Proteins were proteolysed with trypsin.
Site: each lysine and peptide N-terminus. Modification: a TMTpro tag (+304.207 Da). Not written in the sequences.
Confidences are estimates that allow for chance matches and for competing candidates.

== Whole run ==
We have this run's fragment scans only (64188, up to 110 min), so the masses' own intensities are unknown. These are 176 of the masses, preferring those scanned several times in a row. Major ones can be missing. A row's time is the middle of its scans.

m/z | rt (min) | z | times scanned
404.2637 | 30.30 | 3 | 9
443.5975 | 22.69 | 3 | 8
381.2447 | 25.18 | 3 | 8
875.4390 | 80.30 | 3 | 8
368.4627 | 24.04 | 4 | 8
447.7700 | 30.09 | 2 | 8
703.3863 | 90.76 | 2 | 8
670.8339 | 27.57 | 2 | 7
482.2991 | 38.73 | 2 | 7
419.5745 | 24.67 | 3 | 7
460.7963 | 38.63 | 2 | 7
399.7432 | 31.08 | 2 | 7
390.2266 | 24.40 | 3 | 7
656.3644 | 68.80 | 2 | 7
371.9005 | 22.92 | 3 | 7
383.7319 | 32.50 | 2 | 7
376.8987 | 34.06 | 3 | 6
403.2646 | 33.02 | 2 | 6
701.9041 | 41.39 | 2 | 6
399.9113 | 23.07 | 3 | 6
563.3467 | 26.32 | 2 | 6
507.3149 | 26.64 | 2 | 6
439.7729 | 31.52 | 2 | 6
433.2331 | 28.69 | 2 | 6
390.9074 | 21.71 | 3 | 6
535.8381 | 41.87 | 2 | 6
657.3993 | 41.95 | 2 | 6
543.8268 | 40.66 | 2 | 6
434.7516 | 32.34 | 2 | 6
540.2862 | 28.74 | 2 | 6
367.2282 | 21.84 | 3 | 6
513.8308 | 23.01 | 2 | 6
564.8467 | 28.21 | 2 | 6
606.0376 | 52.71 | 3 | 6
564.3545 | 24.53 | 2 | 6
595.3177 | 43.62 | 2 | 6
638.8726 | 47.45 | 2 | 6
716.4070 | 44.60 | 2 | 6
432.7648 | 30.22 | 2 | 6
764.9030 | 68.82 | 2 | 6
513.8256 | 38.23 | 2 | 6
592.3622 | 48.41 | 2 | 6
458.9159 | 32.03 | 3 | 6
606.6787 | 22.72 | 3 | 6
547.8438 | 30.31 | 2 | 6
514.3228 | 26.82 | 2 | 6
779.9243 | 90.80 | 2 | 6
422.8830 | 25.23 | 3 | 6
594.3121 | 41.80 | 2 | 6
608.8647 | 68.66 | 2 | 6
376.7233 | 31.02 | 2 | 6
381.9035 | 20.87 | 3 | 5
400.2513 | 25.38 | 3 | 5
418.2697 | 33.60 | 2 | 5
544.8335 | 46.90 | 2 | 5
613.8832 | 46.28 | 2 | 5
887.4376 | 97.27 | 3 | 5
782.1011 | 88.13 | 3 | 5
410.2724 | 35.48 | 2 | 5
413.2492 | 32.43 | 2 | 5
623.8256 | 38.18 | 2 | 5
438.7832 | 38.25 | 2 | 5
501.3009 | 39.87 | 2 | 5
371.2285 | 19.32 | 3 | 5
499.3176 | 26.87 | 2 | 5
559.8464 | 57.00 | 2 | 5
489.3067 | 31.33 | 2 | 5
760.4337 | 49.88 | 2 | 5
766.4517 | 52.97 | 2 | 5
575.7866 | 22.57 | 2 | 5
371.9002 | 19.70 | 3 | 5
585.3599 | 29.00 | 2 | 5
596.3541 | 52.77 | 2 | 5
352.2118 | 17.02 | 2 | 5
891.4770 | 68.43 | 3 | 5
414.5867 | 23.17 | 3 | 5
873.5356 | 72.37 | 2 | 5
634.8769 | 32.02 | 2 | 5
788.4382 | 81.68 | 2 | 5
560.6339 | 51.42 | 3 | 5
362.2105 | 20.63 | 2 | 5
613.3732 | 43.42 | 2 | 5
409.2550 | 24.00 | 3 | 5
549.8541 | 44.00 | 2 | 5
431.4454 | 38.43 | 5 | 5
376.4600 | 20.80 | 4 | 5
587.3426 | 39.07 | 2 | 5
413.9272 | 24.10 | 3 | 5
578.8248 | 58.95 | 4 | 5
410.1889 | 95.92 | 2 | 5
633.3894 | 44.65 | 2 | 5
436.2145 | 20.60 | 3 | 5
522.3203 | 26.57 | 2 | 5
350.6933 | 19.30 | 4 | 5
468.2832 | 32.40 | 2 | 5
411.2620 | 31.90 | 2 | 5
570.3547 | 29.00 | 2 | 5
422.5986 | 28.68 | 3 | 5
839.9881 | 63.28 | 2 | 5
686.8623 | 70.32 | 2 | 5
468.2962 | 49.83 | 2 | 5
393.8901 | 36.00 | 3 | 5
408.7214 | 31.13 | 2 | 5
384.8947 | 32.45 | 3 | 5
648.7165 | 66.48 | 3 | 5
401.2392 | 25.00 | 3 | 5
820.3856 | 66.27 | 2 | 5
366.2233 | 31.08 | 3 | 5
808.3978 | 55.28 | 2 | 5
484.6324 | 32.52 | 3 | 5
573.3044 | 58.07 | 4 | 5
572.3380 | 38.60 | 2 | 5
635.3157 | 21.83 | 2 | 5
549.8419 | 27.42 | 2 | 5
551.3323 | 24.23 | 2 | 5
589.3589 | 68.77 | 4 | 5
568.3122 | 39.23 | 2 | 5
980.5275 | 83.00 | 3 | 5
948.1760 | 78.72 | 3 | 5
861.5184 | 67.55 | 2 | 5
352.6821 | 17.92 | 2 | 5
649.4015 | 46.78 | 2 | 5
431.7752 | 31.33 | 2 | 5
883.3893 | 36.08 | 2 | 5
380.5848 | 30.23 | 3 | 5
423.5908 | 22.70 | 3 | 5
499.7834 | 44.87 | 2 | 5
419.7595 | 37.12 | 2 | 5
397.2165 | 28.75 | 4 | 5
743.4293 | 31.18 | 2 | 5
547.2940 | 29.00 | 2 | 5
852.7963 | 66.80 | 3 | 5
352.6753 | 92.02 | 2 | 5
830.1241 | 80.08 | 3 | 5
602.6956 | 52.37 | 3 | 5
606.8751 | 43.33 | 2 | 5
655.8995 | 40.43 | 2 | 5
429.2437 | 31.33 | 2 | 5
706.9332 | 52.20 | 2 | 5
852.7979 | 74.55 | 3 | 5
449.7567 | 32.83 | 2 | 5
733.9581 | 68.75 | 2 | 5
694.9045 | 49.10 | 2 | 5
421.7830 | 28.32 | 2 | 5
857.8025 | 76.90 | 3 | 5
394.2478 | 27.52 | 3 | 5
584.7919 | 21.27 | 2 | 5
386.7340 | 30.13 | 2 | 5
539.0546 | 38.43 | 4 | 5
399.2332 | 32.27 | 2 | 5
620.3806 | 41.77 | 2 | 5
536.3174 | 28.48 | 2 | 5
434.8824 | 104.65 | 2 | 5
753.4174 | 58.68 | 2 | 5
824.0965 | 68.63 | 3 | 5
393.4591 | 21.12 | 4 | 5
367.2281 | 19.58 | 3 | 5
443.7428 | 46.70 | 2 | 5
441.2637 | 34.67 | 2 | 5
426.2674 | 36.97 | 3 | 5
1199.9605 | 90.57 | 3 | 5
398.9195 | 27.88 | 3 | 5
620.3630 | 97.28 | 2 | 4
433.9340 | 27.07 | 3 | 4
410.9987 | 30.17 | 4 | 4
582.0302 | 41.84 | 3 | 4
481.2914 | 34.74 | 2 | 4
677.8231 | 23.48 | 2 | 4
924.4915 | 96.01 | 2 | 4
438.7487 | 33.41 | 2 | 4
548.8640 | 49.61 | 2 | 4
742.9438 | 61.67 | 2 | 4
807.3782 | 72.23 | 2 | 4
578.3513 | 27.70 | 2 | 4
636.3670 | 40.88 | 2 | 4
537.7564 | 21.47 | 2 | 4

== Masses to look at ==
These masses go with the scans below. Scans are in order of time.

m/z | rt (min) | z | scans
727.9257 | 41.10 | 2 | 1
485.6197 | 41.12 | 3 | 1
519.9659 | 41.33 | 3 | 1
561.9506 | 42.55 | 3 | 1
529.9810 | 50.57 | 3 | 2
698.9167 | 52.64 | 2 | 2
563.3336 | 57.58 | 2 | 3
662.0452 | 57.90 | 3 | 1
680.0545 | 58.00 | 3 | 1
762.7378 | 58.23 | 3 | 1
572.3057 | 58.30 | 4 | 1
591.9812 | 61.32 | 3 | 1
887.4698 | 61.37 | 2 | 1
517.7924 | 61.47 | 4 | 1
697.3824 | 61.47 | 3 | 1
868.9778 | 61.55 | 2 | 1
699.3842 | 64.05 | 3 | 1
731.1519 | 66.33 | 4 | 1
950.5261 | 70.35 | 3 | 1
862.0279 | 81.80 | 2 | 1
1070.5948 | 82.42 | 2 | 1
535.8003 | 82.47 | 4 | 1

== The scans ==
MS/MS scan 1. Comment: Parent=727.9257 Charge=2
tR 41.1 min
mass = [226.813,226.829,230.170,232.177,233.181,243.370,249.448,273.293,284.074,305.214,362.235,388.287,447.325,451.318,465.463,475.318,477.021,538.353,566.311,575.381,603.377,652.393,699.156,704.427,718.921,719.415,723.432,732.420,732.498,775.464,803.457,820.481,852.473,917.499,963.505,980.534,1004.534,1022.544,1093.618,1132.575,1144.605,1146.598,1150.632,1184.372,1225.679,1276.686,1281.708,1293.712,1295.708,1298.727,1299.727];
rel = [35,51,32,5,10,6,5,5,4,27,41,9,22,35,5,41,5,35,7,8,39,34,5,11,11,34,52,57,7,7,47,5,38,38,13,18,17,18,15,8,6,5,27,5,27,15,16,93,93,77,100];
Assignments:
m/z 451.318: y1 +K
m/z 538.353: y2 +S
m/z 652.393: y3 +N
m/z 723.432: y4 +A
m/z 852.473: y5 +E
m/z 980.534: y6 +Q
m/z 1093.618: y7 +L
m/z 362.235: b1 +G
m/z 475.318: b2 +L
m/z 603.377: b3 +Q
m/z 732.420: b4 +E
m/z 803.457: b5 +A
m/z 917.499: b6 +N
m/z 1004.534: b7 +S
m/z 963.505: y6-NH3
m/z 447.325: a2
m/z 575.381: a3
m/z 704.427: a4
m/z 775.464: a5
m/z 718.921: parent-H2O^2
m/z 719.415: parent-NH3^2
m/z 305.214: intact tag
Putative peptide: GLQEANSK
How sure: firm, 99%

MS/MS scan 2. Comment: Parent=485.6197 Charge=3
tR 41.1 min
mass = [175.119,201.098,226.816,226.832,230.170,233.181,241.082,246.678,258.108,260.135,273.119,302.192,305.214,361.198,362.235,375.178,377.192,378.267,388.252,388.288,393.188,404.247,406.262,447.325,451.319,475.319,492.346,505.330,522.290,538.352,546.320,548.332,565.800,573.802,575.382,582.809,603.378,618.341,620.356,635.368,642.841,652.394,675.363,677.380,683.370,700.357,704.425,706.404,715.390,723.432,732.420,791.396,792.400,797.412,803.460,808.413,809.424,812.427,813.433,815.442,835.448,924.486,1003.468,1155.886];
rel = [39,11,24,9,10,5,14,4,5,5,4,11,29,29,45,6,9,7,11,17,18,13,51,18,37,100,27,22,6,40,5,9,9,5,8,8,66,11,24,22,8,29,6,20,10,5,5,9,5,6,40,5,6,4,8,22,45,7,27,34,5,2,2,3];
Same neutral mass as scan 1, in a different charge state and at about the same time. The peaks in common include scan 1's b2, b3, b4, b5, y1, y2, y3 and y4.
Assignments:
m/z 451.319: y1 +K
m/z 538.352: y2 +S
m/z 652.394: y3 +N
m/z 723.432: y4 +A
m/z 362.235: b1 +G
m/z 475.319: b2 +L
m/z 603.378: b3 +Q
m/z 732.420: b4 +E
m/z 803.460: b5 +A
m/z 635.368: y3-NH3
m/z 706.404: y4-NH3
m/z 835.448: y5-NH3
m/z 715.390: b4-NH3
m/z 447.325: a2
m/z 575.382: a3
m/z 704.425: a4
m/z 273.119: internal-ANS
m/z 305.214: intact tag
Putative peptide: GLQEANSK
How sure: firm, 99%

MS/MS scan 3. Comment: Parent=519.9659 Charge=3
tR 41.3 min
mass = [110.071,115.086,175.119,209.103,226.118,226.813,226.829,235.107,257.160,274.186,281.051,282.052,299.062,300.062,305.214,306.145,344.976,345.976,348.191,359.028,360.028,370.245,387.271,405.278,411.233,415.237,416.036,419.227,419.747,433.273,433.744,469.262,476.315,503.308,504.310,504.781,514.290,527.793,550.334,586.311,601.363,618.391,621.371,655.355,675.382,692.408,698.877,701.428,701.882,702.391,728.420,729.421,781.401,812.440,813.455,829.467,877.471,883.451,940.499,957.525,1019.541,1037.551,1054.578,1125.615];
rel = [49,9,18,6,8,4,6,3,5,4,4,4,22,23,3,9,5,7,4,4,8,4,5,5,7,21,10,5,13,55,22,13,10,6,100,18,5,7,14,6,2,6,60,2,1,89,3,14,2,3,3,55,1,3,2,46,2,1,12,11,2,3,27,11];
Assignments:
m/z 175.119: y1 +R
m/z 274.186: y2 +V
m/z 387.271: y3 +L
m/z 550.334: y4 +Y
m/z 621.371: y5 +A
m/z 692.408: y6 +A
m/z 829.467: y7 +H
m/z 415.237: y7^2
m/z 957.525: y8 +Q
m/z 1054.578: y9 +P
m/z 527.793: y9^2
m/z 1125.615: y10 +A
m/z 433.273: b1 +Q
m/z 504.310: b2 +A
m/z 601.363: b3 +P
m/z 729.421: b4 +Q
m/z 433.744: b5^2 +H
m/z 469.262: b6^2 +A
m/z 504.781: b7^2 +A
m/z 586.311: b8^2 +Y
m/z 257.160: y2-NH3
m/z 370.245: y3-NH3
m/z 675.382: y6-NH3
m/z 812.440: y7-NH3
m/z 940.499: y8-NH3
m/z 1037.551: y9-NH3
m/z 405.278: a1
m/z 476.315: a2
m/z 701.428: a4
m/z 514.290: parent-NH3^3
m/z 209.103: internal-HA
m/z 226.118: internal-PQ
m/z 235.107: internal-AY
m/z 306.145: internal-AAY
m/z 348.191: internal-AYL
m/z 419.227: internal-AAYL
m/z 110.071: H immonium
m/z 305.214: intact tag
Putative peptide: QAPQHAAYLVR
How sure: firm, 99%

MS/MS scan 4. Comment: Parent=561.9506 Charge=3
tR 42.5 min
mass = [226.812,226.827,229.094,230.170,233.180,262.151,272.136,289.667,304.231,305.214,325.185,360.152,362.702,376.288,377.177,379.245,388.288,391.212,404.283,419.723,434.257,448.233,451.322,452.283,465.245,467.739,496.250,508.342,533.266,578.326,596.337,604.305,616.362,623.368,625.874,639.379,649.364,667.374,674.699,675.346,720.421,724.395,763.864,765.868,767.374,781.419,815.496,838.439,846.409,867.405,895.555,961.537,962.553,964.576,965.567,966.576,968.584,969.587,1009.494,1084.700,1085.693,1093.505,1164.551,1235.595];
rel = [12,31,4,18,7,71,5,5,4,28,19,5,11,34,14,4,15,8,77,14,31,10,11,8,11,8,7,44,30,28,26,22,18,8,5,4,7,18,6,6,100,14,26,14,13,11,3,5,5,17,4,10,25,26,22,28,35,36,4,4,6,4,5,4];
Assignments:
m/z 262.151: y2 +SR
m/z 377.177: y3 +N[Deamidated]
m/z 533.266: y5 +GV
m/z 604.305: y6 +A
m/z 675.346: y7 +A
m/z 846.409: y10 +GGG
m/z 452.283: b1 +F
m/z 596.337: b3 +GS
m/z 667.374: b4 +A
m/z 724.395: b5 +G
m/z 781.419: b6 +G
m/z 838.439: b7 +G
m/z 1009.494: b10 +GGG
m/z 360.152: y3-NH3
m/z 578.326: b3-H2O
m/z 649.364: b4-H2O
m/z 639.379: a4
m/z 229.094: internal-GGGG
m/z 305.214: intact tag
Putative peptide: FGSAGGGGGGAAGVN[Deamidated]SR
How sure: firm, 99%

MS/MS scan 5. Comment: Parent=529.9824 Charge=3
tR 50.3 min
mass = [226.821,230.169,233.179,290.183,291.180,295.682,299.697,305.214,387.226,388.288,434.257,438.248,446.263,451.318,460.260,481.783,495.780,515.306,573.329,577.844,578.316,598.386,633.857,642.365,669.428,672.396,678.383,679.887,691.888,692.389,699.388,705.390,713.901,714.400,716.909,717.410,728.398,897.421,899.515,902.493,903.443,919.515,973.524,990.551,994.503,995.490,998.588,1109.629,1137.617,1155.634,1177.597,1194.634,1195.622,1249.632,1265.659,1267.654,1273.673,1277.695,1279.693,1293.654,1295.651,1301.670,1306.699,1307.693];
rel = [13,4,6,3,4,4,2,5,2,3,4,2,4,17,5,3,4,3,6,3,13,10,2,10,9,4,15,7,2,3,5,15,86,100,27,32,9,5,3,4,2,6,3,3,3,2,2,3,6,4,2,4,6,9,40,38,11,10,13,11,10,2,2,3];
Assignments:
m/z 451.318: y1 +K
m/z 598.386: y2 +F
m/z 299.697: y2^2
m/z 669.428: y3 +A
m/z 899.515: y5 +TE
m/z 998.588: y6 +V
m/z 577.844: y7^2 +R
m/z 434.257: b1 +E
m/z 295.682: b2^2 +R
m/z 919.515: b5 +VTE
m/z 460.260: b5^2
m/z 990.551: b6 +A
m/z 495.780: b6^2
m/z 1137.617: b7 +F
m/z 291.180: y2-NH3^2
m/z 573.329: b2-NH3
m/z 672.396: b3-NH3
m/z 387.226: b4-NH3^2
m/z 902.493: b5-NH3
m/z 973.524: b6-NH3
m/z 1109.629: a7
m/z 305.214: intact tag
Putative peptide: ERVTEAFK
How sure: firm, 99%

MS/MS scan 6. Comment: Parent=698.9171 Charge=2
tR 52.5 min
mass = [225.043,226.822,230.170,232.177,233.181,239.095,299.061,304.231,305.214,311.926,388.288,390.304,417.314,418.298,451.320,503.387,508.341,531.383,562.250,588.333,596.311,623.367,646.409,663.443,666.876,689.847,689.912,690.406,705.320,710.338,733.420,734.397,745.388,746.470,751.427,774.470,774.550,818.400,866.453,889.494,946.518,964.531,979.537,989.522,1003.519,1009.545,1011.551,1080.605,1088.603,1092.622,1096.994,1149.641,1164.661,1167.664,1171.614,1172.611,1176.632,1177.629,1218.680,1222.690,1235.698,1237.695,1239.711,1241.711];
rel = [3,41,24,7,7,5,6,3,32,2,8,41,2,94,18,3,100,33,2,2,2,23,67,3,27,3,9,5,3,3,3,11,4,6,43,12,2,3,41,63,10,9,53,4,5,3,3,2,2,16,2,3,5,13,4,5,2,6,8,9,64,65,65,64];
Assignments:
m/z 451.320: y1 +K
m/z 508.341: y2 +G
m/z 623.367: y3 +D
m/z 751.427: y4 +Q
m/z 866.453: y5 +D
m/z 979.537: y6 +I
m/z 418.298: b1 +I
m/z 531.383: b2 +I
m/z 646.409: b3 +D
m/z 774.470: b4 +Q
m/z 889.494: b5 +D
m/z 946.518: b6 +G
m/z 733.420: y4-H2O
m/z 734.397: y4-NH3
m/z 390.304: a1
m/z 503.387: a2
m/z 746.470: a4
m/z 689.912: parent-H2O^2
m/z 690.406: parent-NH3^2
m/z 305.214: intact tag
Putative peptide: IIDQDGK
How sure: good, 85%
Also possible: LIDQDGK (speculative, 10%)
Mass alone cannot separate the I and L versions.

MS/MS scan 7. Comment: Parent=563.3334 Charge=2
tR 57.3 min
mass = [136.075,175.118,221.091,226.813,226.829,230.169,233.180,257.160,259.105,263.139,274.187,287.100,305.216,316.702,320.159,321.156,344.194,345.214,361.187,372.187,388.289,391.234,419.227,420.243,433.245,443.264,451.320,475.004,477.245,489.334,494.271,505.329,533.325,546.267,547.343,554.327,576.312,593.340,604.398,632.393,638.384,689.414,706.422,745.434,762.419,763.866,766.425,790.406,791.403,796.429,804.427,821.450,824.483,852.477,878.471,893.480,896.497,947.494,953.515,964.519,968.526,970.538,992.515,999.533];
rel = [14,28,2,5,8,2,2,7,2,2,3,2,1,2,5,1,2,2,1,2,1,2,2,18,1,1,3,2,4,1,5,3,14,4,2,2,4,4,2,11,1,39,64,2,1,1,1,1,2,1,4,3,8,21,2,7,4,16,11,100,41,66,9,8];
Assignments:
m/z 175.118: y1 +R
m/z 274.187: y2 +V
m/z 494.271: y4 +GY
m/z 593.340: y5 +V
m/z 706.422: y6 +I
m/z 420.243: b1 +D
m/z 533.325: b2 +I
m/z 632.393: b3 +V
m/z 689.414: b4 +G
m/z 852.477: b5 +Y
m/z 257.160: y2-NH3
m/z 477.245: y4-NH3
m/z 576.312: y5-NH3
m/z 505.329: a2
m/z 604.398: a3
m/z 824.483: a5
m/z 554.327: parent-H2O^2
m/z 221.091: internal-GY
m/z 263.139: internal-YV
m/z 320.159: internal-VGY
m/z 419.227: internal-VGYV
m/z 433.245: internal-IVGY
m/z 136.075: Y immonium
m/z 305.216: intact tag
Putative peptide: DIVGYVR
How sure: firm, 99%

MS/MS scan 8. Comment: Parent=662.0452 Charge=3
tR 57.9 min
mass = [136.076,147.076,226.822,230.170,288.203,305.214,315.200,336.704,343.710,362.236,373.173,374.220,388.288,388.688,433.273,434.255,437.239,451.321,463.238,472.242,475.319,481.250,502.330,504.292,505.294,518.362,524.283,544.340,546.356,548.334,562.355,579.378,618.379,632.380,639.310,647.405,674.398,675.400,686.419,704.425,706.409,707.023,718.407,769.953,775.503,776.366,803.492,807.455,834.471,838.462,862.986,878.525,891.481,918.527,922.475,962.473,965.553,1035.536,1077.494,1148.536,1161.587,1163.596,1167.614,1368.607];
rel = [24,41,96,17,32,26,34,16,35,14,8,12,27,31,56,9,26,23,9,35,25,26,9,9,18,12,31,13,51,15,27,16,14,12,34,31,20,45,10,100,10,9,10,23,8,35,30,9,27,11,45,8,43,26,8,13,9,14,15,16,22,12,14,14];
Assignments:
m/z 147.076: y1 +Q
m/z 878.525: y5
m/z 965.553: y6 +S
m/z 362.236: b1 +G
m/z 433.273: b2 +A
m/z 546.356: b3 +I
m/z 647.405: b4 +T
m/z 704.425: b5 +G
m/z 803.492: b6 +V
m/z 918.527: b7 +D
m/z 769.953: b10^2 +TSK
m/z 834.471: b11^2 +E
m/z 862.986: b12^2 +G
m/z 686.419: b5-H2O
m/z 518.362: a3
m/z 775.503: a6
m/z 373.173: internal-TGVD
m/z 706.409: internal-SKEG
m/z 305.214: intact tag
Putative peptide: GAITGVDTSKEGLQ
How sure: firm, 99%

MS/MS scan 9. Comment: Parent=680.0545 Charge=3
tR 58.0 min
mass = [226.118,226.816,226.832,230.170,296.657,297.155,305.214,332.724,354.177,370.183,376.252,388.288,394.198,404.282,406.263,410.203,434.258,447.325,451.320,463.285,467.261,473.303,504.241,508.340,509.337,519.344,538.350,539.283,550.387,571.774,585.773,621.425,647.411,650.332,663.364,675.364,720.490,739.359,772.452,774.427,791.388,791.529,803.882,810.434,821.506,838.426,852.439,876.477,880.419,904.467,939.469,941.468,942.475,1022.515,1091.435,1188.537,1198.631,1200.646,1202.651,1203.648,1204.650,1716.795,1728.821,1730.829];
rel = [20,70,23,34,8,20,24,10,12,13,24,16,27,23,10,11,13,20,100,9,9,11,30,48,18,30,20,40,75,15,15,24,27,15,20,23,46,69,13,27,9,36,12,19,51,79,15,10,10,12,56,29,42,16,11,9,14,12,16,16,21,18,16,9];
Assignments:
m/z 451.320: y1 +K
m/z 550.387: y2 +V
m/z 720.490: y4 +GI
m/z 791.529: y5 +A
m/z 376.252: b1 +A
m/z 463.285: b2 +S
m/z 739.359: b4 +M[Oxidation]E
m/z 838.426: b5 +V
m/z 1022.515: b7 +PS
m/z 675.364: b4-CH4SO
m/z 774.427: b5-CH4SO
m/z 810.434: a5
m/z 297.155: internal-PQA
m/z 354.177: internal-PQAG
m/z 410.203: internal-PSPQ
m/z 467.261: internal-PQAGI
m/z 305.214: intact tag
Putative peptide: ASM[Oxidation]EVPSPQAGIVK
How sure: firm, 99%

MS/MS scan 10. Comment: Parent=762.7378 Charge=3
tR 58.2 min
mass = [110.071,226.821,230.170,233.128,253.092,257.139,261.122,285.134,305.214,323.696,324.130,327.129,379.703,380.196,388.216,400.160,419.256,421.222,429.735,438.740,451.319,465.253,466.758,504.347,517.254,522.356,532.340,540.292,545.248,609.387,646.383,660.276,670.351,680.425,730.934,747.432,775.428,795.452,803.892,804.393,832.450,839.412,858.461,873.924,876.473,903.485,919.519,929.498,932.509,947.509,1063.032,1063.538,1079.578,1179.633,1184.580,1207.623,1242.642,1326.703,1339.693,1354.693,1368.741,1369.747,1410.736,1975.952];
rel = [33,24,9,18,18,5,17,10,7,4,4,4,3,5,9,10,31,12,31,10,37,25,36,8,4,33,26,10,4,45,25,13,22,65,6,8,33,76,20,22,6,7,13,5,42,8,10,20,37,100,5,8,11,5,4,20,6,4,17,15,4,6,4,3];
Assignments:
m/z 451.319: y1 +K
m/z 522.356: y2 +A
m/z 609.387: y3 +S
m/z 680.425: y4 +A
m/z 795.452: y5 +D
m/z 932.509: y6 +H
m/z 466.758: y6^2
m/z 1079.578: y7 +F
m/z 540.292: y7^2
m/z 1242.642: y8 +Y
m/z 1339.693: y9 +P
m/z 670.351: y9^2
m/z 1410.736: y10 +A
m/z 419.256: b1 +N
m/z 532.340: b2 +I
m/z 646.383: b3 +N
m/z 775.428: b4 +E
m/z 876.473: b5 +T
m/z 947.509: b6 +A
m/z 1207.623: b8 +PY
m/z 1354.693: b9 +F
m/z 803.892: b11^2 +HD
m/z 839.412: b12^2 +A
m/z 858.461: b5-H2O
m/z 929.498: b6-H2O
m/z 873.924: b13-H2O^2
m/z 504.347: a2
m/z 747.432: a4
m/z 919.519: a6
m/z 1179.633: a8
m/z 1326.703: a9
m/z 233.128: internal-PY-CO
m/z 253.092: internal-HD
m/z 257.139: internal-FH-CO
m/z 261.122: internal-PY
m/z 285.134: internal-FH
m/z 324.130: internal-HDA
m/z 400.160: internal-FHD
m/z 545.248: internal-PYFH
m/z 660.276: internal-PYFHD
m/z 110.071: H immonium
m/z 305.214: intact tag
m/z 804.393: b11^2+i
Putative peptide: NINETAPYFHDASAK
How sure: firm, 99%

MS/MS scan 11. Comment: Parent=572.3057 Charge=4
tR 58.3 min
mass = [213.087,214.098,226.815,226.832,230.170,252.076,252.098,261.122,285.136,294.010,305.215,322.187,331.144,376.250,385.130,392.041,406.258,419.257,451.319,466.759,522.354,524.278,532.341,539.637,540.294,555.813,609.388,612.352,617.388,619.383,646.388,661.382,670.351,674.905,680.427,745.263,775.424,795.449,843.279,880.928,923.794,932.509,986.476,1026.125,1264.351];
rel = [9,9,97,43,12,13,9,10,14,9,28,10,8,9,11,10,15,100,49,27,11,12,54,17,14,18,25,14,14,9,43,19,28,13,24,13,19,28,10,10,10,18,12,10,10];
Same neutral mass as scan 10, at another charge and at about the same time. Shared peaks include scan 10's y2, y3, y4, y5, y6, y6^2, y7^2 and y9^2.
Assignments:
m/z 451.319: y1 +K
m/z 522.354: y2 +A
m/z 609.388: y3 +S
m/z 680.427: y4 +A
m/z 795.449: y5 +D
m/z 932.509: y6 +H
m/z 466.759: y6^2
m/z 540.294: y7^2 +F
m/z 670.351: y9^2 +PY
m/z 419.257: b1 +N
m/z 532.341: b2 +I
m/z 646.388: b3 +N
m/z 775.424: b4 +E
m/z 261.122: internal-PY
m/z 285.136: internal-FH
m/z 305.215: intact tag
Putative peptide: NINETAPYFHDASAK
How sure: firm, 99%

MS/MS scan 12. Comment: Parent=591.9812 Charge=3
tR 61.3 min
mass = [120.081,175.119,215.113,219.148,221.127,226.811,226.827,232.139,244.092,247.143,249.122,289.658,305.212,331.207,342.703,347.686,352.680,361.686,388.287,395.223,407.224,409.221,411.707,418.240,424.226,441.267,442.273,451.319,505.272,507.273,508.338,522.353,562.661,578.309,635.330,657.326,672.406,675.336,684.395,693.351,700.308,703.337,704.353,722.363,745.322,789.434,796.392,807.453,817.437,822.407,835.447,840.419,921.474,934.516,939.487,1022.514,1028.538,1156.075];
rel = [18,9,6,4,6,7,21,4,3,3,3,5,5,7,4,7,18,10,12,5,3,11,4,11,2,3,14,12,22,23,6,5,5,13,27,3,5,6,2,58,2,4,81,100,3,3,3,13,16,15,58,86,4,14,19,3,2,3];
Assignments:
m/z 175.119: y1 +R
m/z 232.139: y2 +G
m/z 331.207: y3 +V
m/z 418.240: y4 +S
m/z 505.272: y5 +S
m/z 693.351: y7 +TS
m/z 840.419: y8 +F
m/z 939.487: y9 +V
m/z 507.273: b2 +SD
m/z 578.309: b3 +A
m/z 635.330: b4 +G
m/z 722.363: b5 +S
m/z 835.447: b6 +L
m/z 934.516: b7 +V
m/z 215.113: y2-NH3
m/z 675.336: y7-H2O
m/z 822.407: y8-H2O
m/z 411.707: y8-H2O^2
m/z 921.474: y9-H2O
m/z 704.353: b5-H2O
m/z 817.437: b6-H2O
m/z 807.453: a6
m/z 219.148: internal-VF-CO
m/z 221.127: internal-FT-CO
m/z 244.092: internal-DAG
m/z 247.143: internal-VF
m/z 249.122: internal-FT
m/z 120.081: F immonium
m/z 305.212: intact tag
Putative peptide: SDAGSLVFTSSSVGR
How sure: firm, 99%

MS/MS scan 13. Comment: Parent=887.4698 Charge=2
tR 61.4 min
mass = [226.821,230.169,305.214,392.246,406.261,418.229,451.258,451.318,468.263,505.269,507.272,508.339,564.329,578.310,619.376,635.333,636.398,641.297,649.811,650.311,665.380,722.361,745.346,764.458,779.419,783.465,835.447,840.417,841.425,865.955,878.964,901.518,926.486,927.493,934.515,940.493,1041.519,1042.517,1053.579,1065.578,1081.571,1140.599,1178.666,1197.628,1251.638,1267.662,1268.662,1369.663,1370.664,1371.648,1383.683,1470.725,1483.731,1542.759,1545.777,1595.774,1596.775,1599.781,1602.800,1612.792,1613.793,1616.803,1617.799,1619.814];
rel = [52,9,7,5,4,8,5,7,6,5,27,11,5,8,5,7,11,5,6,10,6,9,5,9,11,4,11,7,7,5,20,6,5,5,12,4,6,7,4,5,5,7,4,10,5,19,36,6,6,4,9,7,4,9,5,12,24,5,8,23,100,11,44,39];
The same neutral mass as scan 12, at another charge and at about the same time. Recurring here: scan 12's b2, b3, b4, b5, b6, b7, y5 and y8.
Assignments:
m/z 505.269: y5
m/z 840.417: y8 +FTS
m/z 1267.662: y13
m/z 392.246: b1 +S
m/z 507.272: b2 +D
m/z 578.310: b3 +A
m/z 635.333: b4 +G
m/z 722.361: b5 +S
m/z 835.447: b6 +L
m/z 934.515: b7 +V
m/z 305.214: intact tag
Putative peptide: SDAGSLVFTSSSVGR
How sure: firm, 99%

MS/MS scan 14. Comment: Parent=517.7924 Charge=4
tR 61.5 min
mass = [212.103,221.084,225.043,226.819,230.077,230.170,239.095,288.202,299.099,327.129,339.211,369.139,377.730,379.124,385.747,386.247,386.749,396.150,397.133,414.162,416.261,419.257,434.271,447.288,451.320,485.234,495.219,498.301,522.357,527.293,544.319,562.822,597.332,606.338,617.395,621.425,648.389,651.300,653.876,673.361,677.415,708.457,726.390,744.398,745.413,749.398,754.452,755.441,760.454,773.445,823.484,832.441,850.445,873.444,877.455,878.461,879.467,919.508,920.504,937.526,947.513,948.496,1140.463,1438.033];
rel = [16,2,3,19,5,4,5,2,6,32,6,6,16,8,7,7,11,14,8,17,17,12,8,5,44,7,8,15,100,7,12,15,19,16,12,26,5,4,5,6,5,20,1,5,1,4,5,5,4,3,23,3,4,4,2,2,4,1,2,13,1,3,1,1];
Assignments:
m/z 288.202: y2 +LR
m/z 416.261: y4 +GA
m/z 544.319: y5 +Q
m/z 673.361: y6 +E
m/z 744.398: y7 +A
m/z 447.288: b2 +AA
m/z 617.395: b4 +GL
m/z 754.452: b5 +H
m/z 377.730: b5^2
m/z 434.271: b6^2 +L
m/z 498.301: b7^2 +Q
m/z 562.822: b8^2 +E
m/z 606.338: b9^2 +S
m/z 947.513: b16^2
m/z 527.293: y5-NH3
m/z 597.332: b9-H2O^2
m/z 653.876: b10-H2O^2
Putative peptide: AAGLHLQESIAEQGALR
How sure: firm, 99%

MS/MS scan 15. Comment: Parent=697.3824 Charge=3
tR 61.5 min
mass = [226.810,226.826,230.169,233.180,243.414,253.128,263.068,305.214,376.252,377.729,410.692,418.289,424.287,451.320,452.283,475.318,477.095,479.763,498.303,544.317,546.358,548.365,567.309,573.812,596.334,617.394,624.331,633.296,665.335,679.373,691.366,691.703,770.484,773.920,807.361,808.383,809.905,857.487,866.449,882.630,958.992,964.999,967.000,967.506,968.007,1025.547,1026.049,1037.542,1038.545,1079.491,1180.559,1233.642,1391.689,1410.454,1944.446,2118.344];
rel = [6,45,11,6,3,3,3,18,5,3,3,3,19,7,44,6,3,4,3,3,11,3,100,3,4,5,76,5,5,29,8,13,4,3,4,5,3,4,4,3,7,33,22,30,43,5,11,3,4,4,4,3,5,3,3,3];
Assignments:
m/z 544.317: y5
m/z 857.487: y8 +IAE
m/z 376.252: b1 +A
m/z 617.394: b4 +AGL
m/z 377.729: b5^2 +H
m/z 498.303: b7^2 +LQ
m/z 573.812: b8^2 +E[Cation:Na]
m/z 1233.642: b9 +S
m/z 773.920: b12^2 +IAE
m/z 866.449: b14^2 +QG
m/z 691.366: parent-H2O^3
m/z 691.703: parent-NH3^3
m/z 305.214: intact tag
Putative peptide: AAGLHLQESIAEQGALR with a sodium ion in place of a proton (+21.982 Da) (unlocalised)
How sure: tentative, 40%
Also possible: none of these (tentative, 60%)

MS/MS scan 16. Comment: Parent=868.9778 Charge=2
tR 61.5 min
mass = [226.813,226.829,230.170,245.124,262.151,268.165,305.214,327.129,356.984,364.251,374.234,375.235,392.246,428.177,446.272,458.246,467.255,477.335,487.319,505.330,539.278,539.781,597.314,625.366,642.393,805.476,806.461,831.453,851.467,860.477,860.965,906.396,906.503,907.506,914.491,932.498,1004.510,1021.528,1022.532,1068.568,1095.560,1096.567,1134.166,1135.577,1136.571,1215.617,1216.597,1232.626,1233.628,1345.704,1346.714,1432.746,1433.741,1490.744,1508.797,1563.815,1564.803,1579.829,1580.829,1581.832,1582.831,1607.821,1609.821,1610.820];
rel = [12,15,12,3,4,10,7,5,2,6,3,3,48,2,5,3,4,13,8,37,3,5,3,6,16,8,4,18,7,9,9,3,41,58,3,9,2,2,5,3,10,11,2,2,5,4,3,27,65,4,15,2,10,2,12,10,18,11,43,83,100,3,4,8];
Assignments:
m/z 262.151: y2 +SR
m/z 375.235: y3 +I
m/z 446.272: y4 +A
m/z 642.393: y6 +PV
m/z 906.503: y8 +TY
m/z 1021.528: y9 +D
m/z 1135.577: y10 +N
m/z 1232.626: y11 +P
m/z 1345.704: y12 +L
m/z 392.246: b1 +S
m/z 505.330: b2 +L
m/z 831.453: b5 +PND
m/z 932.498: b6 +T
m/z 1095.560: b7 +Y
m/z 245.124: y2-NH3
m/z 625.366: y6-NH3
m/z 1004.510: y9-NH3
m/z 487.319: b2-H2O
m/z 914.491: b6-H2O
m/z 364.251: a1
m/z 477.335: a2
m/z 268.165: internal-PVA
m/z 327.129: internal-PND
m/z 428.177: internal-PNDT
m/z 305.214: intact tag
m/z 1096.567: b7+i
Putative peptide: SLPNDTYPVAISR
How sure: firm, 99%

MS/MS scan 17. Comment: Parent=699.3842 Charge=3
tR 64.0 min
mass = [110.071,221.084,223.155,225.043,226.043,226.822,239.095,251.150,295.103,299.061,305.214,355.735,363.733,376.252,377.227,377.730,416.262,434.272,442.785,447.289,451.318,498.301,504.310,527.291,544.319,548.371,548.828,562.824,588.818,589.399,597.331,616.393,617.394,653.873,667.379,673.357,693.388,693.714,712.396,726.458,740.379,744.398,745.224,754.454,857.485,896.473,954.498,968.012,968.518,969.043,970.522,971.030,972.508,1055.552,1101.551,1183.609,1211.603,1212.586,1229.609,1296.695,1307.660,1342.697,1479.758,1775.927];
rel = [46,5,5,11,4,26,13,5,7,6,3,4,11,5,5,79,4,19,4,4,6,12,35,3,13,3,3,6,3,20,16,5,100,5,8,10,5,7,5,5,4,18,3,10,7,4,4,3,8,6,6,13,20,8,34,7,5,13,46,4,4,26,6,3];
Against scan 14, the neutral mass is about 27.99 Da heavier. Recurring here: that scan's b5^2, b6^2, b7^2, b8^2, y4, y5, y6 and y7.
Assignments:
m/z 416.262: y4
m/z 544.319: y5 +Q
m/z 673.357: y6 +E
m/z 744.398: y7 +A
m/z 857.485: y8 +I
m/z 972.508: y9 +S[Formyl]
m/z 1101.551: y10 +E
m/z 1229.609: y11 +Q
m/z 1342.697: y12 +L
m/z 1479.758: y13 +H
m/z 740.379: y13^2
m/z 376.252: b1 +A
m/z 447.289: b2 +A
m/z 504.310: b3 +G
m/z 617.394: b4 +L
m/z 754.454: b5 +H
m/z 377.730: b5^2
m/z 434.272: b6^2 +L
m/z 498.301: b7^2 +Q
m/z 562.824: b8^2 +E
m/z 712.396: b11^2 +S[Formyl]IA
m/z 527.291: y5-NH3
m/z 954.498: y9-H2O
m/z 1211.603: y11-H2O
m/z 1212.586: y11-NH3
m/z 589.399: a4
m/z 726.458: a5
m/z 693.388: parent-H2O^3
m/z 693.714: parent-NH3^3
m/z 223.155: internal-LH-CO
m/z 251.150: internal-LH
m/z 110.071: H immonium
m/z 305.214: intact tag
Putative peptide: AAGLHLQES[Formyl]IAEQGALR
How sure: good, 90%

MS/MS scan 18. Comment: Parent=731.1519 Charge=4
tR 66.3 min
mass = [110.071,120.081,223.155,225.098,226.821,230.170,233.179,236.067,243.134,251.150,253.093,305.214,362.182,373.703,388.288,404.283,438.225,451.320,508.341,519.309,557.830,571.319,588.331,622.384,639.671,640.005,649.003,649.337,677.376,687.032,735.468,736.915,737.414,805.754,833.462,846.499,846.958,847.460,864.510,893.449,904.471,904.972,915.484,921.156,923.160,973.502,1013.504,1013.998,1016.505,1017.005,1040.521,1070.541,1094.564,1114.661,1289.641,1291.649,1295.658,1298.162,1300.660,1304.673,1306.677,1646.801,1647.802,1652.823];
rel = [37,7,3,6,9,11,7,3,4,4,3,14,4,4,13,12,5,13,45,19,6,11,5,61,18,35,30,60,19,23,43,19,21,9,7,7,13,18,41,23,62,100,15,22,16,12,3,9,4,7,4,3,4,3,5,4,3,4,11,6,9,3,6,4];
Assignments:
m/z 451.320: y1 +K
m/z 508.341: y2 +G
m/z 622.384: y3 +N
m/z 735.468: y4 +L
m/z 864.510: y5 +E
m/z 1114.661: y7 +HL
m/z 557.830: y7^2
m/z 404.283: b1 +V
m/z 519.309: b2 +D
m/z 677.376: b4 +SA
m/z 893.449: b6 +SE
m/z 1040.521: b7 +F
m/z 736.915: b8^2 +K
m/z 846.958: b10^2 +GY
m/z 904.471: b11^2 +D
m/z 649.003: b12^3 +H
m/z 846.499: y5-H2O
m/z 588.331: b3-H2O
m/z 223.155: internal-HL-CO
m/z 225.098: internal-DH-CO
m/z 243.134: internal-LE
m/z 251.150: internal-HL
m/z 253.093: internal-DH
m/z 110.071: H immonium
m/z 120.081: F immonium
m/z 305.214: intact tag
m/z 649.337: b12^3+i
m/z 737.414: b8^2+i
m/z 847.460: b10^2+i
m/z 904.972: b11^2+i
Putative peptide: VDSASEFKGYDHLELNGK
How sure: firm, 99%

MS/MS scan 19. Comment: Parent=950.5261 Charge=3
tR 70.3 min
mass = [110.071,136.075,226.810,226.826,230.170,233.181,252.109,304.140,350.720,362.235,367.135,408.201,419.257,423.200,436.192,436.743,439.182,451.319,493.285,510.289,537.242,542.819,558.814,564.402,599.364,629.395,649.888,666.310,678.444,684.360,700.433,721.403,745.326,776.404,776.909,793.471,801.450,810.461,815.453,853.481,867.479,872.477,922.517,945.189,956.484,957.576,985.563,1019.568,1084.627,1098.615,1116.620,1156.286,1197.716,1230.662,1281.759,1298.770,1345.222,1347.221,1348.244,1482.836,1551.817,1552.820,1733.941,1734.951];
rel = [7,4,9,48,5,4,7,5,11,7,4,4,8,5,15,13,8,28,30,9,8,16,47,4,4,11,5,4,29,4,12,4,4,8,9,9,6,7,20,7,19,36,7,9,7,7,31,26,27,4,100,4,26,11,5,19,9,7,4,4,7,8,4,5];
Assignments:
m/z 451.319: y1 +K
m/z 564.402: y2 +I
m/z 678.444: y4 +GG
m/z 793.471: y5 +D
m/z 922.517: y6 +E
m/z 1019.568: y7 +P
m/z 510.289: y7^2
m/z 1116.620: y8 +P
m/z 558.814: y8^2
m/z 1230.662: y9 +N
m/z 684.360: y10^2 +H
m/z 1551.817: y12 +PS
m/z 776.404: y12^2
m/z 362.235: b1 +G
m/z 419.257: b2 +G
m/z 629.395: b4 +PL
m/z 700.433: b5 +A
m/z 815.453: b6 +D
m/z 872.477: b7 +G
m/z 985.563: b8 +I
m/z 1084.627: b9 +V
m/z 1197.716: b10 +I
m/z 1298.770: b11 +T
m/z 1482.836: b13 +PS
m/z 810.461: b14^2 +H
m/z 1733.941: b15 +N
m/z 867.479: b15^2
m/z 1098.615: y8-H2O
m/z 801.450: b14-H2O^2
m/z 252.109: internal-HN
m/z 423.200: internal-TPSH
m/z 436.192: internal-PSHN
m/z 439.182: internal-PPED
m/z 110.071: H immonium
m/z 776.909: y12^2+i
m/z 1552.820: y12+i
m/z 1734.951: b15+i
Putative peptide: GGPLADGIVITPSHNPPEDGGIK
How sure: firm, 99%

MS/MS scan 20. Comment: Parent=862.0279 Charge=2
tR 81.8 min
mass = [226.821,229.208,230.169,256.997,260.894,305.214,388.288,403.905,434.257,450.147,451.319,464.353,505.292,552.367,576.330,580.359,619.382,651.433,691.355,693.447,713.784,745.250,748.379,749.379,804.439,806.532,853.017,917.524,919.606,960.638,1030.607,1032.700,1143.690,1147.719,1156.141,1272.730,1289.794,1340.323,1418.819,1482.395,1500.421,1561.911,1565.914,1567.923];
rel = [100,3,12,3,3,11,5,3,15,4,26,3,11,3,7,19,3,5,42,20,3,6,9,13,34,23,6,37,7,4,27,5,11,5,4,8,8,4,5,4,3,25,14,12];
Assignments:
m/z 451.319: y1 +K
m/z 580.359: y2 +E
m/z 693.447: y3 +L
m/z 806.532: y4 +L
m/z 919.606: y5 +I
m/z 1032.700: y6 +I
m/z 1147.719: y7 +D
m/z 1289.794: y9 +AA
m/z 434.257: b1 +E
m/z 505.292: b2 +A
m/z 576.330: b3 +A
m/z 691.355: b4 +D
m/z 804.439: b5 +I
m/z 917.524: b6 +I
m/z 1030.607: b7 +L
m/z 1143.690: b8 +L
m/z 1272.730: b9 +E
m/z 853.017: parent-H2O^2
m/z 305.214: intact tag
Putative peptide: EAADIILLEK
How sure: firm, 99%

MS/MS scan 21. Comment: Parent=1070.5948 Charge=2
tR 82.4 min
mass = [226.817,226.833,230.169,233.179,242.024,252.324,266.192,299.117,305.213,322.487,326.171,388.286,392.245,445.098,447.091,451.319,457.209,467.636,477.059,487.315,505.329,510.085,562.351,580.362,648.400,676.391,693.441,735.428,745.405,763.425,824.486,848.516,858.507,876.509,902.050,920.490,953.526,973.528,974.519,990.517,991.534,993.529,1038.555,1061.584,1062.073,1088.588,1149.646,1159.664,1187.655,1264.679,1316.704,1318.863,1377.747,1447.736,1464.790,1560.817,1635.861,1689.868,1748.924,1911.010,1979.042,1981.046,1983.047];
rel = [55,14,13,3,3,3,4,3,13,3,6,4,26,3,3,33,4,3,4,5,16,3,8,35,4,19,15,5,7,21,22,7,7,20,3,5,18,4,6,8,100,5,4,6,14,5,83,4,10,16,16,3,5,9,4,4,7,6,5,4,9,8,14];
Assignments:
m/z 451.319: y1 +K
m/z 580.362: y2 +E
m/z 693.441: y3 +I
m/z 824.486: y4 +M
m/z 953.526: y5 +E
m/z 1149.646: y7 +PV
m/z 1264.679: y8 +D
m/z 1377.747: y9 +I
m/z 1464.790: y10 +S
m/z 1635.861: y12 +GN
m/z 1748.924: y13 +L
m/z 392.245: b1 +S
m/z 505.329: b2 +L
m/z 562.351: b3 +G
m/z 676.391: b4 +N
m/z 763.425: b5 +S
m/z 876.509: b6 +I
m/z 991.534: b7 +D
m/z 1088.588: b8 +P
m/z 1187.655: b9 +V
m/z 1316.704: b10 +E
m/z 1447.736: b11 +M
m/z 1560.817: b12 +I
m/z 1689.868: b13 +E
m/z 487.315: b2-H2O
m/z 973.528: b7-H2O
m/z 648.400: a4
m/z 735.428: a5
m/z 848.516: a6
m/z 1159.664: a9
m/z 1061.584: parent-H2O^2
m/z 1062.073: parent-NH3^2
m/z 326.171: internal-IDP
m/z 457.209: internal-PVEM
m/z 305.213: intact tag
Putative peptide: SLGNSIDPVEMIEK
How sure: firm, 99%

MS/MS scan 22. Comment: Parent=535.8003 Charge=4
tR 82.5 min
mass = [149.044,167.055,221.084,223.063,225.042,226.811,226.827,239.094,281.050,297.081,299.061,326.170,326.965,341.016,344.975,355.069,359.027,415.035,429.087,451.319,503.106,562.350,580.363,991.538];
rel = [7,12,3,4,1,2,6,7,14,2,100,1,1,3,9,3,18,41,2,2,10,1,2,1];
The same neutral mass as scan 21, in a different charge state and at about the same time. The peaks in common include scan 21's b3, b7, y1 and y2.
Assignments:
m/z 451.319: y1 +K
m/z 580.363: y2 +E
m/z 562.350: b3 +SLG
m/z 991.538: b7
Putative peptide: SLGNSIDPVEMIEK
How sure: good, 90%

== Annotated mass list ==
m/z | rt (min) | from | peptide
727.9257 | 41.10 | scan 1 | GLQEANSK
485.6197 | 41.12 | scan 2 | GLQEANSK
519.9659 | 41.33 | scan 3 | QAPQHAAYLVR
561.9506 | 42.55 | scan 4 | FGSAGGGGGGAAGVN[Deamidated]SR
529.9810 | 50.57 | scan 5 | ERVTEAFK
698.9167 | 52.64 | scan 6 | IIDQDGK
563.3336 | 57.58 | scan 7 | DIVGYVR
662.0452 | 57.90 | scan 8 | GAITGVDTSKEGLQ
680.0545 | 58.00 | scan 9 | ASM[Oxidation]EVPSPQAGIVK
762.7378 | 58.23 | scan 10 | NINETAPYFHDASAK
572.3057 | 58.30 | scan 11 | NINETAPYFHDASAK
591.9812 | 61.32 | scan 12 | SDAGSLVFTSSSVGR
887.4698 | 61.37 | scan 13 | SDAGSLVFTSSSVGR
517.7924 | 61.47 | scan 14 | AAGLHLQESIAEQGALR
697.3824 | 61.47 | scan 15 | AAGLHLQESIAEQGALR + a sodium ion in place of a proton (+21.982 Da) (site open) (only a guess)
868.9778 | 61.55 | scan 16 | SLPNDTYPVAISR
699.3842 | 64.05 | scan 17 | AAGLHLQES[Formyl]IAEQGALR
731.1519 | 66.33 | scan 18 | VDSASEFKGYDHLELNGK
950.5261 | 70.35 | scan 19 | GGPLADGIVITPSHNPPEDGGIK
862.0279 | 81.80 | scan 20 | EAADIILLEK
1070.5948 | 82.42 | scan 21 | SLGNSIDPVEMIEK
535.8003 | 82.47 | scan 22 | SLGNSIDPVEMIEK